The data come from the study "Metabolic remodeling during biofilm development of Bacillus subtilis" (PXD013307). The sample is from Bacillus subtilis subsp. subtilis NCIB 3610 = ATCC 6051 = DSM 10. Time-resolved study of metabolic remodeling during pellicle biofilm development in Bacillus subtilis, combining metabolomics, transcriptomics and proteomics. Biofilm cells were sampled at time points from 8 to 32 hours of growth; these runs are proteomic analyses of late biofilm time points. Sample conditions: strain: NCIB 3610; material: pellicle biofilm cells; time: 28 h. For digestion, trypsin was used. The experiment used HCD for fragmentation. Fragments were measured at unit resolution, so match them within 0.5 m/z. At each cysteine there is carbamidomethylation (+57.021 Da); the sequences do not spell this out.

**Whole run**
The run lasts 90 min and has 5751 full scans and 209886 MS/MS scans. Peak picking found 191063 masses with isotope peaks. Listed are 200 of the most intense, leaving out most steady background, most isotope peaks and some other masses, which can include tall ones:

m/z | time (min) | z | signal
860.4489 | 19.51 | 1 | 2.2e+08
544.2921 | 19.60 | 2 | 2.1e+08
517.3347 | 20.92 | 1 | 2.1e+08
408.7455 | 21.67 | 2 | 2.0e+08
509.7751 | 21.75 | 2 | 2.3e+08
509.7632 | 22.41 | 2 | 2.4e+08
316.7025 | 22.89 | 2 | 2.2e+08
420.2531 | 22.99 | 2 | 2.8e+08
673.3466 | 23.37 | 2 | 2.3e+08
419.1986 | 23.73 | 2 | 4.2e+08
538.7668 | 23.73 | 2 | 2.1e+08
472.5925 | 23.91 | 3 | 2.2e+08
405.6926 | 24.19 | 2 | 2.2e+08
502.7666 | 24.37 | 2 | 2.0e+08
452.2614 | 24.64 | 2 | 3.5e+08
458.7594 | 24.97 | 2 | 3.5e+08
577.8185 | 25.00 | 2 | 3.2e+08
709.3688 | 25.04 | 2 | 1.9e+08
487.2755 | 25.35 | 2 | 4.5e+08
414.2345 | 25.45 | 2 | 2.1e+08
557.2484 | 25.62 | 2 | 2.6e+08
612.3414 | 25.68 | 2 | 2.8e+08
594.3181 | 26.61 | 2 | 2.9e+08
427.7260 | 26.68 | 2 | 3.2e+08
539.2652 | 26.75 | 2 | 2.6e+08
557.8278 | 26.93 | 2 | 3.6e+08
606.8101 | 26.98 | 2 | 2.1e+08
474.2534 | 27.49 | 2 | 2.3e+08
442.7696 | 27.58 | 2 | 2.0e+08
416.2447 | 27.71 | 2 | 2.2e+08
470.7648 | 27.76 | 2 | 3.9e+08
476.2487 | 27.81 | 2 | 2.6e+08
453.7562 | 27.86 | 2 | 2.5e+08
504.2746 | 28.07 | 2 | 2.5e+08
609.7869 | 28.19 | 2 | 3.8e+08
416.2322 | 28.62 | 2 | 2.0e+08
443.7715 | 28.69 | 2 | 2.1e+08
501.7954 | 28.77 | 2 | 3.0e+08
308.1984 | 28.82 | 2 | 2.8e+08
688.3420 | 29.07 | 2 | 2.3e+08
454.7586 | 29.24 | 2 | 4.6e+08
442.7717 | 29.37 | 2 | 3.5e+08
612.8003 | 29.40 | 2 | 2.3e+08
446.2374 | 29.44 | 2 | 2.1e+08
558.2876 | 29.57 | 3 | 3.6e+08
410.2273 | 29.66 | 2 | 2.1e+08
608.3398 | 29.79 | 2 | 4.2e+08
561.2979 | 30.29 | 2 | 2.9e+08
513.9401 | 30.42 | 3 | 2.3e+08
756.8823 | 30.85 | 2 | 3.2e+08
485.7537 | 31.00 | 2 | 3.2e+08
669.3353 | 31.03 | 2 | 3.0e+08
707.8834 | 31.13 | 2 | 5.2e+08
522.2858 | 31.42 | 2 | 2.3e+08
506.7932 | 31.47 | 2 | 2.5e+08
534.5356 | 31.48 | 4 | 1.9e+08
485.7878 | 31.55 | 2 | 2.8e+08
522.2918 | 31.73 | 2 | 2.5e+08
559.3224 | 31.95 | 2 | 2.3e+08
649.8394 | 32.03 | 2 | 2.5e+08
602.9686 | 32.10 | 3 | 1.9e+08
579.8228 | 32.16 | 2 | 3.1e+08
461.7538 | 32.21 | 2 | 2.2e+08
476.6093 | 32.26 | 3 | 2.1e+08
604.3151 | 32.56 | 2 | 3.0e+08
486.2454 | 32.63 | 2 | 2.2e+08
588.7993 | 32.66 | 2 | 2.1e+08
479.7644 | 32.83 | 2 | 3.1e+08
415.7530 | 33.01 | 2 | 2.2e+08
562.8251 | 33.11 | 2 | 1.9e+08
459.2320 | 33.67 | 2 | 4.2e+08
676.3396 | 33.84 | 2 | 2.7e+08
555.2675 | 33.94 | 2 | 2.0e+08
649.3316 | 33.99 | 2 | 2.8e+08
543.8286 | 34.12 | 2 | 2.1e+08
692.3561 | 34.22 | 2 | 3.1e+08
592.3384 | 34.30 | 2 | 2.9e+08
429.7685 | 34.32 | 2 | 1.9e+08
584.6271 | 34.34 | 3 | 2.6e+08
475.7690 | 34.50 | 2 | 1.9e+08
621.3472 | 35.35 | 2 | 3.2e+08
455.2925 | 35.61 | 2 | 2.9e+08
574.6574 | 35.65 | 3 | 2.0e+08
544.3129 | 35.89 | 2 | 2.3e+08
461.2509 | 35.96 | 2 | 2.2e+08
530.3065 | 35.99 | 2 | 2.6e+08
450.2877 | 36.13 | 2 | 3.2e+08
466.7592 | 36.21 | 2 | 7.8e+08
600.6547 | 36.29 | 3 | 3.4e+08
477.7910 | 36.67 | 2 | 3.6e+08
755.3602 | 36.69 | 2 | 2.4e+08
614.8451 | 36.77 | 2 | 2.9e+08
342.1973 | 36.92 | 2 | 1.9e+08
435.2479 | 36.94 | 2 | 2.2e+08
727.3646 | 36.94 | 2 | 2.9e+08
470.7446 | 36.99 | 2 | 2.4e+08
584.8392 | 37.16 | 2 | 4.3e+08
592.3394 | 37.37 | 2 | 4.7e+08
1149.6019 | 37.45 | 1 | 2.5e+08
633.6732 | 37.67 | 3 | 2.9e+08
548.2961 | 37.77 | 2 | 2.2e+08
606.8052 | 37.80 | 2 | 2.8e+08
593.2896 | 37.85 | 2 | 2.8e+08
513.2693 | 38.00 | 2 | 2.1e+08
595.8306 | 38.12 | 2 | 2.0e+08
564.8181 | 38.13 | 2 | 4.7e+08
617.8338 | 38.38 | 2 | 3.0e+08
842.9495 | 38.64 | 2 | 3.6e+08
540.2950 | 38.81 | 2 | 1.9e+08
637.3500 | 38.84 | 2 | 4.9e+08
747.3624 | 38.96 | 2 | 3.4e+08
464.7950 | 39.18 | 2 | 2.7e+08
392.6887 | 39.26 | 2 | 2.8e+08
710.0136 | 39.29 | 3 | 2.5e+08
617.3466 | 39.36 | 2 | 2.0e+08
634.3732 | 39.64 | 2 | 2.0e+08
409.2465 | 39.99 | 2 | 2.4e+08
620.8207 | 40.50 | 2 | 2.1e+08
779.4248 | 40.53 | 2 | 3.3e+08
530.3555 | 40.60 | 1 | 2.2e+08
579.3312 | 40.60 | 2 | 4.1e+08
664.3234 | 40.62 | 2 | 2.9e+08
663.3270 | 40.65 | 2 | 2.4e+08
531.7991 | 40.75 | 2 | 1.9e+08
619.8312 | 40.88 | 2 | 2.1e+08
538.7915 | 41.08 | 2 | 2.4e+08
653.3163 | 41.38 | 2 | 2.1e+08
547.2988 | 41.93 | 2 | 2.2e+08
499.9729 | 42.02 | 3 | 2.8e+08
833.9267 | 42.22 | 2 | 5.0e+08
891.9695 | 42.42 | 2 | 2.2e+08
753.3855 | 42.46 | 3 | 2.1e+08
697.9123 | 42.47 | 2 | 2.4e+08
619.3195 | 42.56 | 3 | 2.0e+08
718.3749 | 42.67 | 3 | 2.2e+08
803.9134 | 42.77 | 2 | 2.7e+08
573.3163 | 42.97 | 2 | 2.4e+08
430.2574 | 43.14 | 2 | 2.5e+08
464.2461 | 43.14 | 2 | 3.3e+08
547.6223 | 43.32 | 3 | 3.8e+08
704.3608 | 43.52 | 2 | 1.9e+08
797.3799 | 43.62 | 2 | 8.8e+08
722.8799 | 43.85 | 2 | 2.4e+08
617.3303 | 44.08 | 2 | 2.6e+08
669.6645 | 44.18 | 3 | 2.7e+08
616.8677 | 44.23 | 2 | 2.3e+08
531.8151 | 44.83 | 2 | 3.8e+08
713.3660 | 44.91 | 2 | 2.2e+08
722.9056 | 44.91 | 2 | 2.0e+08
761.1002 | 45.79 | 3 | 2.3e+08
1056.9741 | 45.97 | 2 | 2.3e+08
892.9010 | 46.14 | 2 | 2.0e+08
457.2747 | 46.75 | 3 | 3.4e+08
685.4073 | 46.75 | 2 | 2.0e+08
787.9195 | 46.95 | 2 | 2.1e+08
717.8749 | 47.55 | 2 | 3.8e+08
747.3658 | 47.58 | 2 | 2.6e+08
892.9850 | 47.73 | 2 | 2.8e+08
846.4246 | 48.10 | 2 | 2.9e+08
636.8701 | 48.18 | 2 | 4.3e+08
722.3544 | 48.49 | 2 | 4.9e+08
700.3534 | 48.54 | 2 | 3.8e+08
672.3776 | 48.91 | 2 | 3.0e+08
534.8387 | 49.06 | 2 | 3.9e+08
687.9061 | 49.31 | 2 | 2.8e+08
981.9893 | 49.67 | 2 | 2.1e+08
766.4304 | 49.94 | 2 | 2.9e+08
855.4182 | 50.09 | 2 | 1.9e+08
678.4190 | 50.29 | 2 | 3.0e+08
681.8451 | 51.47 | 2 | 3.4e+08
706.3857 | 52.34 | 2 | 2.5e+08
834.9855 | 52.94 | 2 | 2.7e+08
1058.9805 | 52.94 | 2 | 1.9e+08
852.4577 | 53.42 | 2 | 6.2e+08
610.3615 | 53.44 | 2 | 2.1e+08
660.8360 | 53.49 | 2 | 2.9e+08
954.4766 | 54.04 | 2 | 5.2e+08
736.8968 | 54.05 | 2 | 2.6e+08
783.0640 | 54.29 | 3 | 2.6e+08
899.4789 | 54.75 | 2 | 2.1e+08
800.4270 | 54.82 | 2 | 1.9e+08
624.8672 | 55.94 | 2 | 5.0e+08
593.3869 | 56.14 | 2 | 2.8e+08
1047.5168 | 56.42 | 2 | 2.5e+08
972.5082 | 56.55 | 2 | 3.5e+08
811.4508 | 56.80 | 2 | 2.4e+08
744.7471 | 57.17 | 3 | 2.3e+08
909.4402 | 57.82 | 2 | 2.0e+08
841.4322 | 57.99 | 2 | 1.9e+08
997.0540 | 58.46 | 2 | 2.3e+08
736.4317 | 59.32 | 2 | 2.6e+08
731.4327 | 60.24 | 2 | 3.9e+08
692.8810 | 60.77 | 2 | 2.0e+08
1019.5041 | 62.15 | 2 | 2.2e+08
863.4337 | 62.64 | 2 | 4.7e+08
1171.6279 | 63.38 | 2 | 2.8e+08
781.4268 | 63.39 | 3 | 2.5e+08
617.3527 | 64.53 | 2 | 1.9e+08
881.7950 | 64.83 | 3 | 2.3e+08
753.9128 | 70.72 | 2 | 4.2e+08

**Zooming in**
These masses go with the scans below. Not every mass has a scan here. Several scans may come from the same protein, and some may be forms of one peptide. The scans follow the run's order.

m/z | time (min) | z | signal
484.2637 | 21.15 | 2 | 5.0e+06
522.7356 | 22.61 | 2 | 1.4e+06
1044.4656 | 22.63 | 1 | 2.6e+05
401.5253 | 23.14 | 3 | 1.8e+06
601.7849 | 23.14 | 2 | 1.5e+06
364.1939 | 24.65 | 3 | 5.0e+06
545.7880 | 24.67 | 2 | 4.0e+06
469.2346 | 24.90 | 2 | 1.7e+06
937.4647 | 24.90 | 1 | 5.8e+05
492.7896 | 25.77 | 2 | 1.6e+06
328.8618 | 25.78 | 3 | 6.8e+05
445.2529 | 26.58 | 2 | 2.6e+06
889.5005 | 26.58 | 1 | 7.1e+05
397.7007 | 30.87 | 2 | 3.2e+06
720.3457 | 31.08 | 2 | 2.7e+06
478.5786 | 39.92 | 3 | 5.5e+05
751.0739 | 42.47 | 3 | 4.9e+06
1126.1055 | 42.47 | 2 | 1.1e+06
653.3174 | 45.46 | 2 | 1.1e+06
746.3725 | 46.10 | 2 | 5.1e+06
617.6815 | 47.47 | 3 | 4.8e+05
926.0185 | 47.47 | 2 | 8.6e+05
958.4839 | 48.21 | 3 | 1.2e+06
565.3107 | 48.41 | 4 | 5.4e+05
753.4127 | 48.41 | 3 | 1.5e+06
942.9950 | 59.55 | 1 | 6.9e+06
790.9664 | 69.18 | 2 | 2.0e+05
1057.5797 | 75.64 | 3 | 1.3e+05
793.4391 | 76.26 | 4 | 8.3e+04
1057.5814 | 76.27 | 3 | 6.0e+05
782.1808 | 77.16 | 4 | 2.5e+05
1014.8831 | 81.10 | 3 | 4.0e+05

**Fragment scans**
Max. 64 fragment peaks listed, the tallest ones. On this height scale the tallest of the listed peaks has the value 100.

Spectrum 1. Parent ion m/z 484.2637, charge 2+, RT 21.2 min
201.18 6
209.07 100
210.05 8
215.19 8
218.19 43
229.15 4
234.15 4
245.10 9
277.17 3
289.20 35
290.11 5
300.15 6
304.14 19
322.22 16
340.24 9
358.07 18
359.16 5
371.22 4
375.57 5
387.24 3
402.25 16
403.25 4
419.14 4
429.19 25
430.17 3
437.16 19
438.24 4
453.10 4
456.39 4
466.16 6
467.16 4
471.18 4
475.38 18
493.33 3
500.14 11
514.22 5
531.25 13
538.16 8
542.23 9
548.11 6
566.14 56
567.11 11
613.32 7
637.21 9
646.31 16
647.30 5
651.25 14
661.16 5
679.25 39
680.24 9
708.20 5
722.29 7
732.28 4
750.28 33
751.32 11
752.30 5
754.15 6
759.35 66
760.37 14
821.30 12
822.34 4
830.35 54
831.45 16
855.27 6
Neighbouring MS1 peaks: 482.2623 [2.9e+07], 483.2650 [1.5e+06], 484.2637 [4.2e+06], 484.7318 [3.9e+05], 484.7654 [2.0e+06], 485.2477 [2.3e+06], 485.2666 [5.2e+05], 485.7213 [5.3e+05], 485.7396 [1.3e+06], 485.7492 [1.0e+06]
Best hit: HAIDEIAAK
P(correct): 0.99
From: Uncharacterized aminotransferase YcbU (ycbU, P42253)
Fragment annotation: 209.07 b2; 759.35 y7; 566.14 b5; 830.35 y8; 218.19 y2; 679.25 b6; 289.20 y3; 750.28 b7; 437.16 b4; 304.14 b3-18; 475.38 prec-18^2+; 402.25 y4; 646.31 y6; 831.45 y8 isotope; 322.22 b3; 760.37 y7 isotope; 651.25 a6; 531.25 y5; 821.30 b8; 567.11 b5 isotope; 751.32 b7 isotope; 680.24 b6 isotope; 340.24 b6^2+; 538.16 a5; 722.29 a7; 548.11 b5-18; 514.22 y5-17; 647.30 y6 isotope; 822.34 b8 isotope; 732.28 b7-18; 438.24 b4 isotope; 403.25 y4 isotope; 419.14 b4-18

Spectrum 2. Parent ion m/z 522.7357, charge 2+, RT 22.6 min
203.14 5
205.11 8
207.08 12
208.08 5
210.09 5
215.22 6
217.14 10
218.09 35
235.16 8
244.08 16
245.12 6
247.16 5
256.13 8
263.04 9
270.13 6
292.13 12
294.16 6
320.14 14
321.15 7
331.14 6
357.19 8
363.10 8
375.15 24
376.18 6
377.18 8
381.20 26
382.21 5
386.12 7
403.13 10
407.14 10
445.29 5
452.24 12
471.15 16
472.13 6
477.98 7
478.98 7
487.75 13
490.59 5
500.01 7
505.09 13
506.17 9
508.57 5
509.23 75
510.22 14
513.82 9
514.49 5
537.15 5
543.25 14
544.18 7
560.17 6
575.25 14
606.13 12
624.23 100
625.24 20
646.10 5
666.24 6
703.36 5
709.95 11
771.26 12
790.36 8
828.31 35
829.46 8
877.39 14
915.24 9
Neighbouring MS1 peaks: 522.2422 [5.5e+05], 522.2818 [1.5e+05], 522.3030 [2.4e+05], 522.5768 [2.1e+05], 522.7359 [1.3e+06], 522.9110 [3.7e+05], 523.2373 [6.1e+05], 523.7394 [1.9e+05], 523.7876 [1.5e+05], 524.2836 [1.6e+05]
Best hit: ESGFDGAYAK
P(correct): 0.99
From: Uncharacterized aminotransferase YcbU (ycbU, P42253)
Fragment annotation: 624.23 y6; 509.23 y5; 218.09 y2; 828.31 y8; 381.20 y3; 625.24 y6 isotope; 575.25 b6-18; 510.22 y5 isotope; 771.26 y7; 452.24 y4; 403.13 b4-18; 217.14 b2; 513.82 prec-18^2+; 915.24 y9; 829.46 y8 isotope; 256.13 b3-18; 363.10 y3-18; 386.12 y7^2+; 646.10 b7-18; 382.21 y3 isotope

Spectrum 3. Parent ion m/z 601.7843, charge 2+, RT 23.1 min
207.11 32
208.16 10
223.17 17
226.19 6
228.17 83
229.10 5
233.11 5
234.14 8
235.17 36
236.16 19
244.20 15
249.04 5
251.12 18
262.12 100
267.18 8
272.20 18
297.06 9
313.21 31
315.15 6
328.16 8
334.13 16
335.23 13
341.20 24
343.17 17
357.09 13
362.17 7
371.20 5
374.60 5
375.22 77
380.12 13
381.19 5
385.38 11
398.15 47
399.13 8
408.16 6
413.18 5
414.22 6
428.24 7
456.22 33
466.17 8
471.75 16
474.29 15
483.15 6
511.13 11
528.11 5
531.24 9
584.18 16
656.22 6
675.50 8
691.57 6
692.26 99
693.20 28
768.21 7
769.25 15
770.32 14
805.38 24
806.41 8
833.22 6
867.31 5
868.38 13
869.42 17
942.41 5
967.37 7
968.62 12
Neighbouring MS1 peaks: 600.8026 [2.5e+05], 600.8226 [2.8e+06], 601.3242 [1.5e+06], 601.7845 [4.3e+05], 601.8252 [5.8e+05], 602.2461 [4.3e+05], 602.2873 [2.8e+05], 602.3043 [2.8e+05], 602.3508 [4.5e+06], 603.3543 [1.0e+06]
Best hit: MEHLPEQYR
P(correct): 0.95
From: Uncharacterized aminotransferase YcbU (ycbU, P42253)
Fragment annotation: 692.26 y5; 398.15 b3; 693.20 y5 isotope; 805.38 y6; 471.75 y7^2+; 380.12 b3-18; 511.13 b4; 466.17 y3; 399.13 b3 isotope; 806.41 y6 isotope; 483.15 a4; 942.41 y7; 233.11 a2

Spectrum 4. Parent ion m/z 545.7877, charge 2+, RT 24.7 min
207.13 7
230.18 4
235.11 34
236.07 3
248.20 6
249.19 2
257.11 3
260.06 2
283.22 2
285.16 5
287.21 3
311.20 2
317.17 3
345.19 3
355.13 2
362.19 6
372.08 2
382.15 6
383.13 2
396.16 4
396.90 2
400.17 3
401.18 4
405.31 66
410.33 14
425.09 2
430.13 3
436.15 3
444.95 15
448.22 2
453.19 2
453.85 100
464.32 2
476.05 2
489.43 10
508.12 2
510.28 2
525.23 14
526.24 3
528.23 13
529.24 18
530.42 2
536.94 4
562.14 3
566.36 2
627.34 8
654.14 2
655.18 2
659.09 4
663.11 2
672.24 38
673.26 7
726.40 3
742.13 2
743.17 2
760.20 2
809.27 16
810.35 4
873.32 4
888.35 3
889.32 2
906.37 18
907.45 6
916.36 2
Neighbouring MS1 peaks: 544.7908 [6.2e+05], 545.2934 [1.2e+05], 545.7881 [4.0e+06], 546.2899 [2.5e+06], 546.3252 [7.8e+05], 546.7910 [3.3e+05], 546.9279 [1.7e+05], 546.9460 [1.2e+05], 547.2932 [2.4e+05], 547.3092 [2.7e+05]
Best hit: LAPHFYNTK
P(correct): 0.99
From: Uncharacterized aminotransferase YcbU (ycbU, P42253)
Fragment annotation: 453.85 y7^2+; 405.31 y6^2+; 672.24 y5; 906.37 y7; 809.27 y6; 444.95 y7-18^2+; 525.23 y4; 489.43 y8^2+; 673.26 y5 isotope; 248.20 y2; 907.45 y7 isotope; 362.19 y3; 230.18 y2-18; 810.35 y6 isotope; 401.18 b4-18; 526.24 y4 isotope; 888.35 y7-18; 345.19 y3-17; 566.36 b5

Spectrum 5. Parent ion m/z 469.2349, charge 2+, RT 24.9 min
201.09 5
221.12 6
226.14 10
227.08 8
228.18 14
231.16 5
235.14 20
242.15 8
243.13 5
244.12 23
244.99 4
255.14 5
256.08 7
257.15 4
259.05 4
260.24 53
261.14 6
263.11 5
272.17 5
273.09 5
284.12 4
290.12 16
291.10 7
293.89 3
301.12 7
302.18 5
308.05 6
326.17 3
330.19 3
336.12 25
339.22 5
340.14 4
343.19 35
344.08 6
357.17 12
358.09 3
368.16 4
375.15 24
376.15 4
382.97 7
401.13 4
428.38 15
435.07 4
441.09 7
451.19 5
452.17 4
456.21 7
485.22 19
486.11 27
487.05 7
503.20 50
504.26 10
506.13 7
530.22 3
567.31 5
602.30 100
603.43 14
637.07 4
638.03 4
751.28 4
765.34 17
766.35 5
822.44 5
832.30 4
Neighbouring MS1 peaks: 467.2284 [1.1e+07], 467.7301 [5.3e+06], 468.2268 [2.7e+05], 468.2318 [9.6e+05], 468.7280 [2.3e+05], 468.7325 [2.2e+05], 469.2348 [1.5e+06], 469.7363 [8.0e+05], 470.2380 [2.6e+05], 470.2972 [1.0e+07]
Best hit: DGYVQDIK
P(correct): 0.99
From: Uncharacterized aminotransferase YcbU (ycbU, P42253)
Fragment annotation: 602.30 y5; 260.24 y2; 503.20 y4; 486.11 y4-17; 336.12 b3; 375.15 y3; 485.22 y4-18; 765.34 y6; 603.43 y5 isotope; 357.17 y3-18; 504.26 y4 isotope; 242.15 y2-18; 487.05 y4-17 isotope; 308.05 a3; 822.44 y7; 766.35 y6 isotope; 376.15 y3 isotope; 435.07 b4

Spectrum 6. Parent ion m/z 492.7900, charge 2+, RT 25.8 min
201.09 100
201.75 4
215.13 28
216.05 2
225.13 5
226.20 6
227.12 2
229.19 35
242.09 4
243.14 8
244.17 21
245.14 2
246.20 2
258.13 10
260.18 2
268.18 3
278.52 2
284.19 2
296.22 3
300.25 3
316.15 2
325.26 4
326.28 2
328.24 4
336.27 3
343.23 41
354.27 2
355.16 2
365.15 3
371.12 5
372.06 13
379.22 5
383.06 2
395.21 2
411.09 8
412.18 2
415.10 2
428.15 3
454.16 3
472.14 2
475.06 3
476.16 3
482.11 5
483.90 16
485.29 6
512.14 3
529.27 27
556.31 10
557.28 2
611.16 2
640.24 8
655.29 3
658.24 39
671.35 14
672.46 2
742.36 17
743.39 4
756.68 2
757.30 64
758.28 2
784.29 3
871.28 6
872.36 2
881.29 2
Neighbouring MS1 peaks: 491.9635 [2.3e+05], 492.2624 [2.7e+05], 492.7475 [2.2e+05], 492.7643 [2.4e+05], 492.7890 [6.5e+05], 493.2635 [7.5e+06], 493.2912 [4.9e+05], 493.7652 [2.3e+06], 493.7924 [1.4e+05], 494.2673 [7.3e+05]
Best hit: ELADALKPK
P(correct): 0.99
From: Uncharacterized aminotransferase YcbU (ycbU, P42253)
Fragment annotation: 215.13 a2; 244.17 y2; 742.36 y7; 483.90 prec-18^2+; 671.35 y6; 372.06 y3 or y7^2+; 556.31 y5; 411.09 b4-18; 485.29 y4; 482.11 b5-18; 225.13 b2-18; 743.39 y7 isotope; 472.14 a5; 672.46 y6 isotope; 557.28 y5 isotope; 412.18 b4-18 isotope

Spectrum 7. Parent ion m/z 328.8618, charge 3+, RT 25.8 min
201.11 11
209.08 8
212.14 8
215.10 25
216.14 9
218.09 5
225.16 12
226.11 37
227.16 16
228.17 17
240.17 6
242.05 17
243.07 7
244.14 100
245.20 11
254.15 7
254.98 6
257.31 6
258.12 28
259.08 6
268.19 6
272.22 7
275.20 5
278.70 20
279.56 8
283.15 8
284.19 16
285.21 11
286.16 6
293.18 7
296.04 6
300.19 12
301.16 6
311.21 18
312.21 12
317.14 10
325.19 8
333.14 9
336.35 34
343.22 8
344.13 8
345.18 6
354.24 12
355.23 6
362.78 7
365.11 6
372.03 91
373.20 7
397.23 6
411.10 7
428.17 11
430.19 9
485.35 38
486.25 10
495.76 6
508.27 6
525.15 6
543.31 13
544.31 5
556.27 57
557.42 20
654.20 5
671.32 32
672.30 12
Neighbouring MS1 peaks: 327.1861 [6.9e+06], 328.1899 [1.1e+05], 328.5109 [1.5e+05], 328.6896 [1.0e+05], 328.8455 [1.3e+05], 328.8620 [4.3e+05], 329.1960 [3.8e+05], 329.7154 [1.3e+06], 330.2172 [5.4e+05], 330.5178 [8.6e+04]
The same neutral mass as scan 6, in a different charge state and at about the same time. Shared peaks include that scan's y2, y4, y5 and y6.
Best hit: ELADALKPK
P(correct): 0.99
From: Uncharacterized aminotransferase YcbU (ycbU, P42253)
Fragment annotation: 244.14 y2; 372.03 y7^2+ or y3; 556.27 y5; 485.35 y4; 226.11 y2-18; 336.35 y6^2+; 671.32 y6; 215.10 a2 or b4^2+; 557.42 y5 isotope; 278.70 y5^2+; 672.30 y6 isotope; 428.17 y8^2+; 486.25 y4 isotope; 296.04 b3-18

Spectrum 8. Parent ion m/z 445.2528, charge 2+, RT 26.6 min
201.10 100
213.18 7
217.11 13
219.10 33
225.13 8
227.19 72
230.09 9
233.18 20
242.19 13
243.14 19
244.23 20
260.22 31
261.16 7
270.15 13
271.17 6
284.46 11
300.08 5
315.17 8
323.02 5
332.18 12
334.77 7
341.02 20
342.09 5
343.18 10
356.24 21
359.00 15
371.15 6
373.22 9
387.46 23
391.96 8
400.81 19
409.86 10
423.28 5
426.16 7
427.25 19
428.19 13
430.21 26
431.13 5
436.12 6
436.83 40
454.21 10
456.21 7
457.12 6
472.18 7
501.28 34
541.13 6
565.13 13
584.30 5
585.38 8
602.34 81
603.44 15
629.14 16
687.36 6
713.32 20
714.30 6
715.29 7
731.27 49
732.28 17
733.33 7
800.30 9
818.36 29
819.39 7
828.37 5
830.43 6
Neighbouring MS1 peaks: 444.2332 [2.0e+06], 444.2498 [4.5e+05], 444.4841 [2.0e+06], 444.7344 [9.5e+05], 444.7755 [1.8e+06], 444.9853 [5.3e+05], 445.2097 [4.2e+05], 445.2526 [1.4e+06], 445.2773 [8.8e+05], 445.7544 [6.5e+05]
Best hit: ASETAGLLK
P(correct): 0.99
From: Uncharacterized aminotransferase YcbU (ycbU, P42253)
Fragment annotation: 602.34 y6; 731.27 y7; 501.28 y5; 260.22 y2; 818.36 y8; 430.21 y4; 713.32 y7-18; 243.14 y2-17; 732.28 y7 isotope; 603.44 y6 isotope; 409.86 y8^2+; 373.22 y3; 715.29 a8; 819.39 y8 isotope; 371.15 b4-18; 584.30 y6-18; 431.13 y4 isotope

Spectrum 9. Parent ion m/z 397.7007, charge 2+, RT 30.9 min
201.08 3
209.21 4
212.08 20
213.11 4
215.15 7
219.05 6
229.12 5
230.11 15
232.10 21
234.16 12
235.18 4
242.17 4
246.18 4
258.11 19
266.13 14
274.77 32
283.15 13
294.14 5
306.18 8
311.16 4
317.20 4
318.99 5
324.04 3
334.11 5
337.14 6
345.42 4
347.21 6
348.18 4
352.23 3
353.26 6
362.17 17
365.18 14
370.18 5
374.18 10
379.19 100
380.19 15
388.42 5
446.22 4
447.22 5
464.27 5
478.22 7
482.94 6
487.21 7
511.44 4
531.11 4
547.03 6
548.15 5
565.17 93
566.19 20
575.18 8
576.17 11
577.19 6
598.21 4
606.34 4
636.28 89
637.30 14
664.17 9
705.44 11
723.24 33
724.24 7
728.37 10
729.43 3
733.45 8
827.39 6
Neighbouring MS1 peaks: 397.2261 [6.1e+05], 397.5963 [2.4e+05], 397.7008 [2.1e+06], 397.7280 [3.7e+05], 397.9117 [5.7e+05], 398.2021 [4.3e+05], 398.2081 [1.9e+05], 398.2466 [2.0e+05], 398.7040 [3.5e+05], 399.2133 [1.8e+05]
Best hit: ASAWFGR
P(correct): 0.99
From: Uncharacterized aminotransferase YcbU (ycbU, P42253)
Fragment annotation: 379.19 y3; 565.17 y4; 636.28 y5; 723.24 y6; 232.10 y2; 566.19 y4 isotope; 212.08 b3-18; 362.17 y3-17 or y6^2+; 380.19 y3 isotope; 230.11 b3; 637.30 y5 isotope; 283.15 y4^2+; 215.15 y2-17; 724.24 y6 isotope

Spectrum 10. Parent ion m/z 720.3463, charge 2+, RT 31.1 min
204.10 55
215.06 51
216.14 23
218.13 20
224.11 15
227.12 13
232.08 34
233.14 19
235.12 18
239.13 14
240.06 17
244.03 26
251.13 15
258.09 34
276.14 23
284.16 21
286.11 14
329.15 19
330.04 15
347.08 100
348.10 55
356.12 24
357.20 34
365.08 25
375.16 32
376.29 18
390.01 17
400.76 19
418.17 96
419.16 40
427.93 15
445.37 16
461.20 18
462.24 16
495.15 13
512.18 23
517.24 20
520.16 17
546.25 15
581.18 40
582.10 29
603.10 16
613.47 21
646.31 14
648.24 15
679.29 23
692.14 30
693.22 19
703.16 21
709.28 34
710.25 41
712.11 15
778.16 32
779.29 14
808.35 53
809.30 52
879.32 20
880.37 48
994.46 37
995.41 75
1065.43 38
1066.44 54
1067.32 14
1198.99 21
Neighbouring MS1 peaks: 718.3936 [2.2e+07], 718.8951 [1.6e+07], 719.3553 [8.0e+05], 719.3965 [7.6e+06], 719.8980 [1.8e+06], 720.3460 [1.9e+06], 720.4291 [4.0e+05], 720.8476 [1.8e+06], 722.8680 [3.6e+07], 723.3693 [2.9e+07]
Best hit: TICADAVQYAAEK
P(correct): 0.99
From: Uncharacterized aminotransferase YcbU (ycbU, P42253)
Fragment annotation: 347.08 y3 or a3; 418.17 y4; 808.35 y7; 215.06 b2; 581.18 y5; 1065.43 y10; 994.46 y9; 709.28 y6; 258.09 y2-18; 375.16 b3; 276.14 y2; 613.47 y11^2+; 879.32 y8; 329.15 y3-18

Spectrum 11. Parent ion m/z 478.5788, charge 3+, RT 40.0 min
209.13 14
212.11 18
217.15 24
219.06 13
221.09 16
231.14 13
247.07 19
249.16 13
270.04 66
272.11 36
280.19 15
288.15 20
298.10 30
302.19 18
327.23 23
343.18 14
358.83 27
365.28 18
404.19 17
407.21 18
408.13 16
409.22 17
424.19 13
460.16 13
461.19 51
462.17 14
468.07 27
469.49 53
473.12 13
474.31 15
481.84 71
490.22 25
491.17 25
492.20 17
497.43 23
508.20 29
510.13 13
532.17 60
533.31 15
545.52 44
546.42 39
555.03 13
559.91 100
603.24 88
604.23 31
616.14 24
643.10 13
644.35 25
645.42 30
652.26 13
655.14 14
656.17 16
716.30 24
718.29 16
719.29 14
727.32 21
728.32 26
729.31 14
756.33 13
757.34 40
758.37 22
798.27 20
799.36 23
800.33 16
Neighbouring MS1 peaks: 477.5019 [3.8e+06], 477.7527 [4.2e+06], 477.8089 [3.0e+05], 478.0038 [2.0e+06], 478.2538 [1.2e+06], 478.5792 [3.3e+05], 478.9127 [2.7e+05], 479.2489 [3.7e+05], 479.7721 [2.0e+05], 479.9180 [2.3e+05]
Best hit: EWGVDMLAAGTRK
P(correct): 0.99
From: Uncharacterized aminotransferase YcbU (ycbU, P42253)
Fragment annotation: 559.91 y11^2+; 603.24 y6; 481.84 y9^2+; 532.17 y5; 461.19 y4; 604.23 y6 isotope; 298.10 b2-18; 358.83 y7^2+; 716.30 y7; 302.19 y6^2+; 404.19 y3; 718.29 b6; 533.31 y5 isotope; 462.17 y4 isotope; 424.19 y8^2+

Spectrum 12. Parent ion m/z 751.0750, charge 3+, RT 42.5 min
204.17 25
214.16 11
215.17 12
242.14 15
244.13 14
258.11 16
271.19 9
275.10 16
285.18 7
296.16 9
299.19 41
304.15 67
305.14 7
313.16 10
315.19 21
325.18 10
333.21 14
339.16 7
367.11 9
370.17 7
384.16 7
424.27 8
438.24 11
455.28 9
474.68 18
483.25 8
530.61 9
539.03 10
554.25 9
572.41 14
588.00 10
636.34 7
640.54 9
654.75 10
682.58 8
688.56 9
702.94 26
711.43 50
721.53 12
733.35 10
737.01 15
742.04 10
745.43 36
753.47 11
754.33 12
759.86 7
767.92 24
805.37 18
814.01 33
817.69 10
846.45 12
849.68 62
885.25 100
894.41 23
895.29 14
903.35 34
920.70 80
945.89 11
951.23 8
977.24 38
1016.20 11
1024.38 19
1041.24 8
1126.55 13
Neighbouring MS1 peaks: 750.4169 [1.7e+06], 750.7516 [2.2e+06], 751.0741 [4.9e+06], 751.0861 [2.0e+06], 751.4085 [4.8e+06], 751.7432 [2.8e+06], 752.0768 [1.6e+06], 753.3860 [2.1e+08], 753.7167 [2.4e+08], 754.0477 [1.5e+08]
Best hit: GLQLAAAQGGIQPGMVAIRDER
P(correct): 0.99
From: Uncharacterized aminotransferase YcbU (ycbU, P42253)
Fragment annotation: 885.25 y17^2+; 920.70 y18^2+; 304.15 y2; 849.68 y16^2+; 299.19 b3; 977.24 y19^2+; 745.43 prec-18^3+; 814.01 y15^2+; 572.41 y10^2+; 1126.55 y10-17; 721.53 y13^2+; 753.47 b8; 554.25 b6; 455.28 a5; 271.19 a3; 483.25 b5; 1041.24 y20^2+; 636.34 y11^2+; 384.16 a4

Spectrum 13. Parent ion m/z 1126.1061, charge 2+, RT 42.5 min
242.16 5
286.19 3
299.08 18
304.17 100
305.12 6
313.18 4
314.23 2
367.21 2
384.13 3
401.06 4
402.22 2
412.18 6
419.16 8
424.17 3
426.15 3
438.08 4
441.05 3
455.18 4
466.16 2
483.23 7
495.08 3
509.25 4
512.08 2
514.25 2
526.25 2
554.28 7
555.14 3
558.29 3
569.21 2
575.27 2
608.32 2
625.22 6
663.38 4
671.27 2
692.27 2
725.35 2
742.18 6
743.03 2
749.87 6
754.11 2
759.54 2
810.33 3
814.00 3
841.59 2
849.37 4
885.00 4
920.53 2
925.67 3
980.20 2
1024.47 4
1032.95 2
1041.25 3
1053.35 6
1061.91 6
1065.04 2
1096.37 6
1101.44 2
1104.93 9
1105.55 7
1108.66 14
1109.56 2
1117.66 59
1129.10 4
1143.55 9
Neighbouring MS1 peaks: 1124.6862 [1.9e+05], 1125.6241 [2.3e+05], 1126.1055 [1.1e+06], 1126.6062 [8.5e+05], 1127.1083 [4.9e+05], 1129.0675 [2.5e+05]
The same neutral mass as scan 12, at another charge and at about the same time. Shared peaks include that scan's b3, b5, b6 and y2.
Best hit: GLQLAAAQGGIQPGMVAIRDER
P(correct): 0.99
From: Uncharacterized aminotransferase YcbU (ycbU, P42253)
Fragment annotation: 304.17 y2; 299.08 b3; 1108.66 b12; 1143.55 y10; 419.16 y3; 483.23 b5; 554.28 b6; 749.87 y14^2+; 412.18 b4; 455.18 a5; 384.13 a4; 555.14 b6 isotope; 810.33 b9; 286.19 y2-18; 558.29 y4-17; 671.27 y5-17; 1109.56 b12 isotope; 466.16 b5-17; 575.27 y4; 608.32 b7-17; 526.25 a6; 725.35 a8

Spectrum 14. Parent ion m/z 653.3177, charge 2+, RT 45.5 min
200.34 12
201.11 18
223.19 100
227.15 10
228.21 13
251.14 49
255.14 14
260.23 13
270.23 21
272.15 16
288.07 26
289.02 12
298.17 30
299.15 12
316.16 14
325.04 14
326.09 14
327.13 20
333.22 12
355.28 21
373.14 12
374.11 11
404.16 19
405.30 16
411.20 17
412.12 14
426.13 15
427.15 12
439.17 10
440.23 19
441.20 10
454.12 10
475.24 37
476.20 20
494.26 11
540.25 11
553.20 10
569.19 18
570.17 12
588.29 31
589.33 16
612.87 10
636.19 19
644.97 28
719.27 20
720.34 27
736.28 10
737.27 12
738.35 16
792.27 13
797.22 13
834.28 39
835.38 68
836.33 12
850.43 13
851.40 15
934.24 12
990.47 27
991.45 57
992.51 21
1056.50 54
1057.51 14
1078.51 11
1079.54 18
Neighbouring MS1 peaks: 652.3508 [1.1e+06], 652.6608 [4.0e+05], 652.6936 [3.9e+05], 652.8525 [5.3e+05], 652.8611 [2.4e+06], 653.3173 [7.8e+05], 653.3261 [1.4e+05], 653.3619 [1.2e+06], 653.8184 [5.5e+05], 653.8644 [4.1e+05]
Relative to scan 11, the neutral mass is about 128.09 Da lighter. Moved by the same mass: that scan's y4 to 333.22 (y3 here), y5 to 404.16 (y4 here), y6 to 475.24 (y5 here), y7 to 588.29 (y6 here).
Best hit: EWGVDMLAAGTR
P(correct): 0.99
From: Uncharacterized aminotransferase YcbU (ycbU, P42253)
Fragment annotation: 834.28 y8; 475.24 y5; 588.29 y6; 990.47 y10; 288.07 a2; 719.27 y7; 404.16 y4; 569.19 b5-18; 589.33 y6 isotope; 316.16 b2 or y3-17; 373.14 b3; 333.22 y3; 454.12 b4-18

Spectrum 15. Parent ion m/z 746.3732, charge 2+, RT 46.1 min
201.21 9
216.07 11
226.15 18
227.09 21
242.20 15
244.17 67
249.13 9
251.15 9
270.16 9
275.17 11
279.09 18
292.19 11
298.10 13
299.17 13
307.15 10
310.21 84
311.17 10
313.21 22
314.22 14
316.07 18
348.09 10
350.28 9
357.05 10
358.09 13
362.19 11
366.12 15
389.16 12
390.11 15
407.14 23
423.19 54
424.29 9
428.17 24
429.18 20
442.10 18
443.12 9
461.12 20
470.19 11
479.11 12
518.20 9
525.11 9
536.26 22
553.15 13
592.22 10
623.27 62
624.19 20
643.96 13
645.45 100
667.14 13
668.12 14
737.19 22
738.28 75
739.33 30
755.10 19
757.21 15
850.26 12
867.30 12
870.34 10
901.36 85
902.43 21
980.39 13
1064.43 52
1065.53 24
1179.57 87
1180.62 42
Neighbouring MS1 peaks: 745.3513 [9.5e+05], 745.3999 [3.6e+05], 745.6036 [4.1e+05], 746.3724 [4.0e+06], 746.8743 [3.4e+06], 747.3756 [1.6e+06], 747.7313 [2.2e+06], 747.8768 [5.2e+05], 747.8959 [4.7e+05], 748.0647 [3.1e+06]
Best hit: AIQDYYDSLLYK
P(correct): 0.99
From: Uncharacterized aminotransferase YcbU (ycbU, P42253)
Fragment annotation: 645.45 y10-18^2+; 1179.57 y9; 901.36 y7; 310.21 y2; 738.28 y6; 623.27 y5; 423.19 y3; 1064.43 y8; 1180.62 y9 isotope; 739.33 y6 isotope; 1065.53 y8 isotope; 428.17 b4; 536.26 y4; 313.21 b3; 902.43 y7 isotope; 624.19 y5 isotope; 292.19 y2-18; 424.29 y3 isotope; 518.20 y4-18

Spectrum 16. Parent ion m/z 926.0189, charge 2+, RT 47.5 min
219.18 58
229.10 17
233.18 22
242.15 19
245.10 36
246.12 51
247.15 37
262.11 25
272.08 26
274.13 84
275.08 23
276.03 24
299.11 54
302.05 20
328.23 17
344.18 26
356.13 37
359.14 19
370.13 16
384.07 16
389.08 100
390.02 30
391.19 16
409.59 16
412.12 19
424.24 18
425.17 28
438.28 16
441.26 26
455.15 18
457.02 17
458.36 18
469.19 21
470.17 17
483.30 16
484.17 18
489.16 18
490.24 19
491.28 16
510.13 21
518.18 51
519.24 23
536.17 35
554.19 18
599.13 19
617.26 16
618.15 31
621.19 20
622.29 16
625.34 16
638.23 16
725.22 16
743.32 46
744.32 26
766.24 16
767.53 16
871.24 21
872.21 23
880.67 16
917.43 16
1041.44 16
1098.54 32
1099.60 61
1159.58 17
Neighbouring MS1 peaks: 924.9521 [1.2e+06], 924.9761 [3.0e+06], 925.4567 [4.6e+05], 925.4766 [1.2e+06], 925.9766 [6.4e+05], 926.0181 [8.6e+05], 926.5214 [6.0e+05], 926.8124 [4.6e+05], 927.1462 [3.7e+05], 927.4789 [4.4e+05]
Relative to scan 13, the neutral mass is about 400.17 Da lighter. Shared peaks include that scan's b3, b4, b5 and b6. Shifted by that mass: scan 13's y10 to 743.32 (y7 here).
Best hit: GLQLAAAQGGIQPGMVAIR
P(correct): 0.99
From: Uncharacterized aminotransferase YcbU (ycbU, P42253)
Fragment annotation: 299.11 b3; 743.32 y7; 536.17 b6-18; 1098.54 y11; 744.32 y7 isotope; 441.26 y4-17; 871.24 y8; 359.14 y3; 412.12 b4; 554.19 b6; 455.15 a5; 458.36 y4; 625.34 b7; 1041.44 y10; 384.07 a4; 483.30 b5

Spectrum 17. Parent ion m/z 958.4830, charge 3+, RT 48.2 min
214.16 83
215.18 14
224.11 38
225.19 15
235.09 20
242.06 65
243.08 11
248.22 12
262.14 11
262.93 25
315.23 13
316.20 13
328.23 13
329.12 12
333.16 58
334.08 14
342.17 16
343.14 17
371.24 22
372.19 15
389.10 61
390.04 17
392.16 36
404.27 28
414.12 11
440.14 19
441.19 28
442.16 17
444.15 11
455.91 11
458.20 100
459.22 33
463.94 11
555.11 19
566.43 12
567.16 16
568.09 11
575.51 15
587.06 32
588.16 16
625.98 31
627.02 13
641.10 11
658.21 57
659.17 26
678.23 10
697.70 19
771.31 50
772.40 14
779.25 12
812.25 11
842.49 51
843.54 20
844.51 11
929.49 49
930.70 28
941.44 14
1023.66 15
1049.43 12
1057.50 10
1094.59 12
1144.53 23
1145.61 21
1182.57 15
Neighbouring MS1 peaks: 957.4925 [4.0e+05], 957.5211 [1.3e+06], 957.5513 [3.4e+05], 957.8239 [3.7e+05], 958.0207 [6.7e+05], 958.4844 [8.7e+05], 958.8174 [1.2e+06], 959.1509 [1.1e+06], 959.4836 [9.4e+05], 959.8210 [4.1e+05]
Best hit: QLFPTLQTHTMLASCSQSALAEPVSR
P(correct): 0.90
From: Uncharacterized aminotransferase YcbU (ycbU, P42253)
Fragment annotation: 458.20 y4; 214.16 a2; 242.06 b2; 389.10 b3; 658.21 y6; 842.49 y8; 771.31 y7; 929.49 y9 or b8; 224.11 b2-18; 459.22 y4 isotope; 587.06 y5 or b5; 441.19 y4-17; 659.17 y6 isotope; 1144.53 y11; 1145.61 y11 isotope; 843.54 y8 isotope; 440.14 y4-18; 343.14 y3-18; 390.04 b3 isotope; 1023.66 y19^2+; 772.40 y7 isotope; 1049.43 b9-17; 262.14 y2; 1057.50 y10

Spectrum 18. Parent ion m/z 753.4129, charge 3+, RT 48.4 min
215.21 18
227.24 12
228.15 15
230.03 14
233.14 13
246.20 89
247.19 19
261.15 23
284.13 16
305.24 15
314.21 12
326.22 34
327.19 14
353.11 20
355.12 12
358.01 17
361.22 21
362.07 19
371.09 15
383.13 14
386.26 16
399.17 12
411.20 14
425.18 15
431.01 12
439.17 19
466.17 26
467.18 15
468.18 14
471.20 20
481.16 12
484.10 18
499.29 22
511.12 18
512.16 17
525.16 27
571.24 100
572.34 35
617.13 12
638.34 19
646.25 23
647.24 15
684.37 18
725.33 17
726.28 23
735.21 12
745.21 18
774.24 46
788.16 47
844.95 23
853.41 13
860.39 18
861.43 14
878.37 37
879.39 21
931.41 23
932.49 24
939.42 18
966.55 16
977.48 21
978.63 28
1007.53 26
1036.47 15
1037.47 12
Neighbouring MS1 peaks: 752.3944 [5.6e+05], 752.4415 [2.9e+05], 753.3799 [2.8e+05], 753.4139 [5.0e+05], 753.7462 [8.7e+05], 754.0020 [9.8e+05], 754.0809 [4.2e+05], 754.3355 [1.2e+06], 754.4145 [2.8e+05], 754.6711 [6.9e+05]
Best hit: KGSLLFVDAYQSAGHIPIDVK
P(correct): 0.99
From: Uncharacterized aminotransferase YcbU (ycbU, P42253)
Fragment annotation: 571.24 y5; 246.20 y2; 788.16 b15^2+; 878.37 y8; 572.34 y5 isotope; 646.25 b6; 931.41 b9; 499.29 b5; 361.22 y3; 879.39 y8 isotope; 471.20 a5; 860.39 b8; 684.37 y6; 1036.47 y10; 411.20 y7^2+; 1037.47 y10 isotope

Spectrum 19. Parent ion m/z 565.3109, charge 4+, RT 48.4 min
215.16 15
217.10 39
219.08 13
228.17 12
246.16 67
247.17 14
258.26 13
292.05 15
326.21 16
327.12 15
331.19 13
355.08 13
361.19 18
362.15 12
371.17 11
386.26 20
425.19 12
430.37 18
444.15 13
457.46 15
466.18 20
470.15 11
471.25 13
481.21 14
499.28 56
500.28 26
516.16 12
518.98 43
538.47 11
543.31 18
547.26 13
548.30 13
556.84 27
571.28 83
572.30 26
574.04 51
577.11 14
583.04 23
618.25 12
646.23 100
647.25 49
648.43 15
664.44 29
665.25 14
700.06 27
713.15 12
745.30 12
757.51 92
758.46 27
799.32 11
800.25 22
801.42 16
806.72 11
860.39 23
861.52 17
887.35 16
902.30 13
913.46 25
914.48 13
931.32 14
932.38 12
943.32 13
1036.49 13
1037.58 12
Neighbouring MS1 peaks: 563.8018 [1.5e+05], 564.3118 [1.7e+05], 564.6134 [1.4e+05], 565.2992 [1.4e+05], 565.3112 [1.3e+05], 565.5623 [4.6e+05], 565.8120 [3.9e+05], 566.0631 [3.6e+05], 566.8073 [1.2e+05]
Same neutral mass as scan 18, in a different charge state and at about the same time. Recurring here: scan 18's b5, y2, y3, y5 and y10.
Best hit: KGSLLFVDAYQSAGHIPIDVK
P(correct): 0.99
From: Uncharacterized aminotransferase YcbU (ycbU, P42253)
Fragment annotation: 646.23 b6 or b12-18^2+; 757.51 y14^2+; 571.28 y5; 246.16 y2; 499.28 b5; 518.98 y10^2+; 664.44 y12^2+; 700.06 y13^2+; 572.30 y5 isotope; 913.46 b9-18; 860.39 b8 or y8-18; 583.04 y11^2+; 386.26 b4; 361.19 y3; 471.25 a5; 1036.49 y10; 228.17 y2-18

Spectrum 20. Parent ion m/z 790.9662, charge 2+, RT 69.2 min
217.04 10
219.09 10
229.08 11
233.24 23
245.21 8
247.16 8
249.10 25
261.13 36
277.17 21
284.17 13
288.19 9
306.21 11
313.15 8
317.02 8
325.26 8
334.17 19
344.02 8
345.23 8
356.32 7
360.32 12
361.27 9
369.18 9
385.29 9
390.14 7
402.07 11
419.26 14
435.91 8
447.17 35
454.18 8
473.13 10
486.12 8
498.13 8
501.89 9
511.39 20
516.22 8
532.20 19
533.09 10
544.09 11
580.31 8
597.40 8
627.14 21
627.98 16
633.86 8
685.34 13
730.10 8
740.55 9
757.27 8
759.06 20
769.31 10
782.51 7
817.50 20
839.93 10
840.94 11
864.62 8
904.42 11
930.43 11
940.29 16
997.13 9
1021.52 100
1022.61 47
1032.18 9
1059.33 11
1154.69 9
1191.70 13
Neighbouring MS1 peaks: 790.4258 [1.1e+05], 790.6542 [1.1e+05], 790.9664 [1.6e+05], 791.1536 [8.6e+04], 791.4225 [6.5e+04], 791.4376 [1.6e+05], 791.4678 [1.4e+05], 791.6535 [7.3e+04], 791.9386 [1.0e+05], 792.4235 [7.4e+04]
Best hit: YLLGIPGVAFLYVR
P(correct): 0.90
From: Uncharacterized aminotransferase YcbU (ycbU, P42253)
Fragment annotation: 1021.52 y9; 1022.61 y9 isotope; 447.17 b4; 249.10 a2; 277.17 b2; 511.39 y9^2+; 532.20 a5 or y4-18; 419.26 a4 or y3-18; 1191.70 y11; 390.14 b3

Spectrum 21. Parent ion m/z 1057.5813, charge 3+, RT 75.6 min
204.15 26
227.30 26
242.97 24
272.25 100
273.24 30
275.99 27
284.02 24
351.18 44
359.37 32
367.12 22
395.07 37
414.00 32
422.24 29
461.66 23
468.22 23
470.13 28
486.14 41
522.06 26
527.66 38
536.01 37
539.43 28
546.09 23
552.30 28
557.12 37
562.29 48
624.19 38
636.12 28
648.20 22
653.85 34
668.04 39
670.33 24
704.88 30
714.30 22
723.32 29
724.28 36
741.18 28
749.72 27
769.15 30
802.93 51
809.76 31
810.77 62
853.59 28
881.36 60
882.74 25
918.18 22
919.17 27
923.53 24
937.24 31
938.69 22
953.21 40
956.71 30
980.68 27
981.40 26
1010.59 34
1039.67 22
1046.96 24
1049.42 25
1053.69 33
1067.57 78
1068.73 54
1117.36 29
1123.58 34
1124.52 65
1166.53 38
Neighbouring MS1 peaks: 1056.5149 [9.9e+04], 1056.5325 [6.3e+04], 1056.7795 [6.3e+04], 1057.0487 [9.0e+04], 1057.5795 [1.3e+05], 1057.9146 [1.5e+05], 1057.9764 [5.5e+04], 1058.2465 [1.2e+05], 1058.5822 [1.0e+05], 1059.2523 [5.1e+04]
Best hit: KLIGAEPDEVAIVPSVSDALVSVASSLTAFGK
P(correct): 0.90
From: Uncharacterized aminotransferase YcbU (ycbU, P42253)
Fragment annotation: 1067.57 y11; 881.36 y9; 1068.73 y11 isotope; 562.29 b11^2+; 351.18 y3; 1166.53 y12; 1123.58 b11; 809.76 b16^2+; 723.32 y7; 422.24 y4; 853.59 b17^2+; 636.12 y6; 980.68 y10; 204.15 y2

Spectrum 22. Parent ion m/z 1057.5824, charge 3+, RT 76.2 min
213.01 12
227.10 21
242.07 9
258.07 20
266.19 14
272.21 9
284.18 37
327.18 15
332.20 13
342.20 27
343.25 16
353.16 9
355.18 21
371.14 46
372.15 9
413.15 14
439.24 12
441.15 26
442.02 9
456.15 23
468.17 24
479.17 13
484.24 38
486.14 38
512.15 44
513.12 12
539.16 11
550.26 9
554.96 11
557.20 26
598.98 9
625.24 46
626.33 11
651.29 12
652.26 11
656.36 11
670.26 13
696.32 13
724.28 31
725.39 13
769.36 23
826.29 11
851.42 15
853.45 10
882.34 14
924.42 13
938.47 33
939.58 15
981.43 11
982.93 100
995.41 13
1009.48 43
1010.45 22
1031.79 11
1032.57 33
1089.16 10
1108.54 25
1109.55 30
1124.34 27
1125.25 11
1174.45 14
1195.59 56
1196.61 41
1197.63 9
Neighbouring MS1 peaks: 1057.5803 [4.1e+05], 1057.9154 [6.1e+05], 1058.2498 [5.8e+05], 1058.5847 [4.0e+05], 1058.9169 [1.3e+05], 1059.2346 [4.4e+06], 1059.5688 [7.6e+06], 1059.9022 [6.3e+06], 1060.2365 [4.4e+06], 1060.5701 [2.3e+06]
Best hit: LIGAEPDEVAIVPSVSDALVSVASSLTAFGKK
P(correct): 0.99
From: Uncharacterized aminotransferase YcbU (ycbU, P42253)
Fragment annotation: 982.93 y20^2+; 1195.59 y12; 1009.48 y10; 1196.61 y12 isotope; 484.24 b5; 284.18 b3; 938.47 y9; 1124.34 y23^2+; 1108.54 y11 or b11; 1010.45 y10 isotope; 355.18 b4; 227.10 b2; 939.58 y9 isotope; 851.42 y8; 327.18 a4; 266.19 b3-18; 882.34 b18^2+; 479.17 y4; 332.20 y3; 995.41 b10; 696.32 b7; 924.42 b9; 651.29 y6; 550.26 y5

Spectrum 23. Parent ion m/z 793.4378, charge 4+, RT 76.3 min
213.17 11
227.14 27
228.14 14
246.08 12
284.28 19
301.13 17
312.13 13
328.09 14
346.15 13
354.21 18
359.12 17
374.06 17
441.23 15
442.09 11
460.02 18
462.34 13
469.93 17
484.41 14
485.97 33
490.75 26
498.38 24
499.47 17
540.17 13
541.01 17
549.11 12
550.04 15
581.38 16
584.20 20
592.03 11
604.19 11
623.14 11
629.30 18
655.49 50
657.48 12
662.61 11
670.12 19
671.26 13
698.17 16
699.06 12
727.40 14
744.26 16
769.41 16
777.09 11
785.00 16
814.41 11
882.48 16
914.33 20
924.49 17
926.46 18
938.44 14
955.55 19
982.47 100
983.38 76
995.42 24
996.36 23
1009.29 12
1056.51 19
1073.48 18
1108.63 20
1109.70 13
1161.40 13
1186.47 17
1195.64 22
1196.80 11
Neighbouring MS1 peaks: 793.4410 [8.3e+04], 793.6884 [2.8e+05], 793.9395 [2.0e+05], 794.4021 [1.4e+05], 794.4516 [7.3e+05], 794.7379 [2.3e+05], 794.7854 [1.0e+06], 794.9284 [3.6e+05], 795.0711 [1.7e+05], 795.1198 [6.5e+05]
Same neutral mass as scan 22, in a different charge state and at about the same time. Shared peaks include scan 22's b2, b3, b5, b9, b10, b18^2+, y9 and y12.
Best hit: LIGAEPDEVAIVPSVSDALVSVASSLTAFGKK
P(correct): 0.90
From: Uncharacterized aminotransferase YcbU (ycbU, P42253)
Fragment annotation: 982.47 y20^2+ or y30^3+; 655.49 y20^3+; 227.14 b2; 995.42 b10; 1195.64 y12; 1108.63 y11; 284.28 b3; 469.93 y9^2+; 924.49 b9; 882.48 b18^2+; 581.38 b6; 938.44 y9; 484.41 b5; 1109.70 y11 isotope; 1196.80 y12 isotope

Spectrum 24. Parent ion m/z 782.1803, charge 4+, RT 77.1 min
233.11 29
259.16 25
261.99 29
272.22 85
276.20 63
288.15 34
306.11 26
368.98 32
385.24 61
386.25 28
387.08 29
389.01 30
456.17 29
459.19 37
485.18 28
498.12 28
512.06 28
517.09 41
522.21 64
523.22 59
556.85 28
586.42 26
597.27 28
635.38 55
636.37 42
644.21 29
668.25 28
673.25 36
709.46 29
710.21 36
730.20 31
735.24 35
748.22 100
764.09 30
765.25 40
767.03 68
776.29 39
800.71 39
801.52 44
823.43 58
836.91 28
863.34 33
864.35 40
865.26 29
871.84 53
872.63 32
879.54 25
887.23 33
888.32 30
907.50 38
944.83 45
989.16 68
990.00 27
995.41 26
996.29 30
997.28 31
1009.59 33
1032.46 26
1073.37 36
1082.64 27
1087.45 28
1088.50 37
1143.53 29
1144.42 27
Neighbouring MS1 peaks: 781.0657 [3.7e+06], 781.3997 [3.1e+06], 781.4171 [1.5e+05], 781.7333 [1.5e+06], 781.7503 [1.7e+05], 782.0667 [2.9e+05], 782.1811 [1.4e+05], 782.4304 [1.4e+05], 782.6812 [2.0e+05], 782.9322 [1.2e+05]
Best hit: FQTGTPAFISVYAAAAALSLLNHIGVSHIR
P(correct): 0.99
From: Uncharacterized aminotransferase YcbU (ycbU, P42253)
Fragment annotation: 989.16 y19^2+; 276.20 b2; 871.84 y17^2+; 907.50 y18^2+; 288.15 y2; 836.91 y16^2+; 512.06 y4; 668.25 y6; 1032.46 y9 or b10-18; 306.11 y5^2+; 259.16 b2-17

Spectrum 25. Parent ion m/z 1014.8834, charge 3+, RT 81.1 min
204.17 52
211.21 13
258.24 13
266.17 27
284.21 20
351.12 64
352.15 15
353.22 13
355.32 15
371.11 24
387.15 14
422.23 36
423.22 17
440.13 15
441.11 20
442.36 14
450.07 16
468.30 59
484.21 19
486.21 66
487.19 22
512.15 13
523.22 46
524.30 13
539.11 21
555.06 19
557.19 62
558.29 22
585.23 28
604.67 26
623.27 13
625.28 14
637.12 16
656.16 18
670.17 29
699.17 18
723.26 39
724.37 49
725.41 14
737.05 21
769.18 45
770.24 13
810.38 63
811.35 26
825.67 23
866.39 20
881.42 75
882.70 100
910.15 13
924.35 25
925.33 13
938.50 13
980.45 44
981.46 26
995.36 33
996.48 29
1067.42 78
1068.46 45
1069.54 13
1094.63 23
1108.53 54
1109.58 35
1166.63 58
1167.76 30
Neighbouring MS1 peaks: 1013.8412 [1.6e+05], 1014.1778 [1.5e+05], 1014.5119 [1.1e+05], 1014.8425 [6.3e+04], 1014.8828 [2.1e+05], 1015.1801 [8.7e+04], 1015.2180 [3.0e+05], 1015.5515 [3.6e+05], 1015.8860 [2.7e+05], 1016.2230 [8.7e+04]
Compared with scan 21, this peptide measures about 128.09 Da lighter. Shared peaks include that scan's y2, y3, y4, y7, y9, y10, y11 and y12. Shifted by that mass: scan 21's b11 to 995.36 (b10 here).
Best hit: LIGAEPDEVAIVPSVSDALVSVASSLTAFGK
P(correct): 0.99
From: Uncharacterized aminotransferase YcbU (ycbU, P42253)
Fragment annotation: 882.70 b18^2+; 1067.42 y11; 881.42 y9; 351.12 y3; 810.38 y8; 1166.63 y12; 1108.53 b11; 204.17 y2; 523.22 y5; 1068.46 y11 isotope; 980.45 y10; 723.26 y7; 422.23 y4; 995.36 b10; 1167.76 y12 isotope; 266.17 b3-18; 811.35 y8 isotope; 981.46 y10 isotope; 924.35 b9; 737.05 b15-18^2+; 284.21 b3; 484.21 b5; 355.32 b4; 352.15 y3 isotope; 925.33 b9 isotope; 524.30 y5 isotope

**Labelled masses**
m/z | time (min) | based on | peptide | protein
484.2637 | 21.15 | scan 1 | HAIDEIAAK | ycbU
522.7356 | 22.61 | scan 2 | ESGFDGAYAK | ycbU
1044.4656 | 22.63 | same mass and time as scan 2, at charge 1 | ESGFDGAYAK | ycbU
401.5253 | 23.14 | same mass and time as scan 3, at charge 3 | MEHLPEQYR | ycbU
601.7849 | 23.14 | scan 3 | MEHLPEQYR | ycbU
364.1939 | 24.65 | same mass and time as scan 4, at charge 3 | LAPHFYNTK | ycbU
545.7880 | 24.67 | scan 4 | LAPHFYNTK | ycbU
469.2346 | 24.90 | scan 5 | DGYVQDIK | ycbU
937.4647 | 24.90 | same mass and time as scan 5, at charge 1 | DGYVQDIK | ycbU
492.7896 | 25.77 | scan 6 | ELADALKPK | ycbU
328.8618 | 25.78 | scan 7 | ELADALKPK | ycbU
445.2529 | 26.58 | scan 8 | ASETAGLLK | ycbU
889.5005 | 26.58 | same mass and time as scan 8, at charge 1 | ASETAGLLK | ycbU
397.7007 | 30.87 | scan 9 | ASAWFGR | ycbU
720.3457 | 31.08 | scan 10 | TICADAVQYAAEK | ycbU
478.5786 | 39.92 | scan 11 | EWGVDMLAAGTRK | ycbU
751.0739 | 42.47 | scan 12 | GLQLAAAQGGIQPGMVAIRDER | ycbU
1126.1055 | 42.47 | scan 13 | GLQLAAAQGGIQPGMVAIRDER | ycbU
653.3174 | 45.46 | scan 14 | EWGVDMLAAGTR | ycbU
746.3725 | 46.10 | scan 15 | AIQDYYDSLLYK | ycbU
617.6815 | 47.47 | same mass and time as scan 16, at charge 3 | GLQLAAAQGGIQPGMVAIR | ycbU
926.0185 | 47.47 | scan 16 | GLQLAAAQGGIQPGMVAIR | ycbU
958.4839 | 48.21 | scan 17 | QLFPTLQTHTMLASCSQSALAEPVSR | ycbU
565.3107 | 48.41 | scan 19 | KGSLLFVDAYQSAGHIPIDVK | ycbU
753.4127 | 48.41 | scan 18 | KGSLLFVDAYQSAGHIPIDVK | ycbU
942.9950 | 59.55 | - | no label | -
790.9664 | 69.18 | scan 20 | YLLGIPGVAFLYVR | ycbU
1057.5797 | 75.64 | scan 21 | KLIGAEPDEVAIVPSVSDALVSVASSLTAFGK | ycbU
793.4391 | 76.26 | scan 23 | LIGAEPDEVAIVPSVSDALVSVASSLTAFGKK | ycbU
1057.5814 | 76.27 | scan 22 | LIGAEPDEVAIVPSVSDALVSVASSLTAFGKK | ycbU
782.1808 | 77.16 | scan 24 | FQTGTPAFISVYAAAAALSLLNHIGVSHIR | ycbU
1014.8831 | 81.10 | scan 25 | LIGAEPDEVAIVPSVSDALVSVASSLTAFGK | ycbU

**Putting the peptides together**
- Scans 1, 2, 3, 4, 5, 6, 7, 8, 9, 10, 11, 12, 13, 14, 15, 16, 17, 18, 19, 20, 21, 22, 23, 24 and 25: 21 peptides of Uncharacterized aminotransferase YcbU (ycbU, P42253). These scans cover residues 1-47, 67-99, 158-165, 174-221, 223-248, 253-282, 287-330, 345-353 and 358-366 of its 370 residues.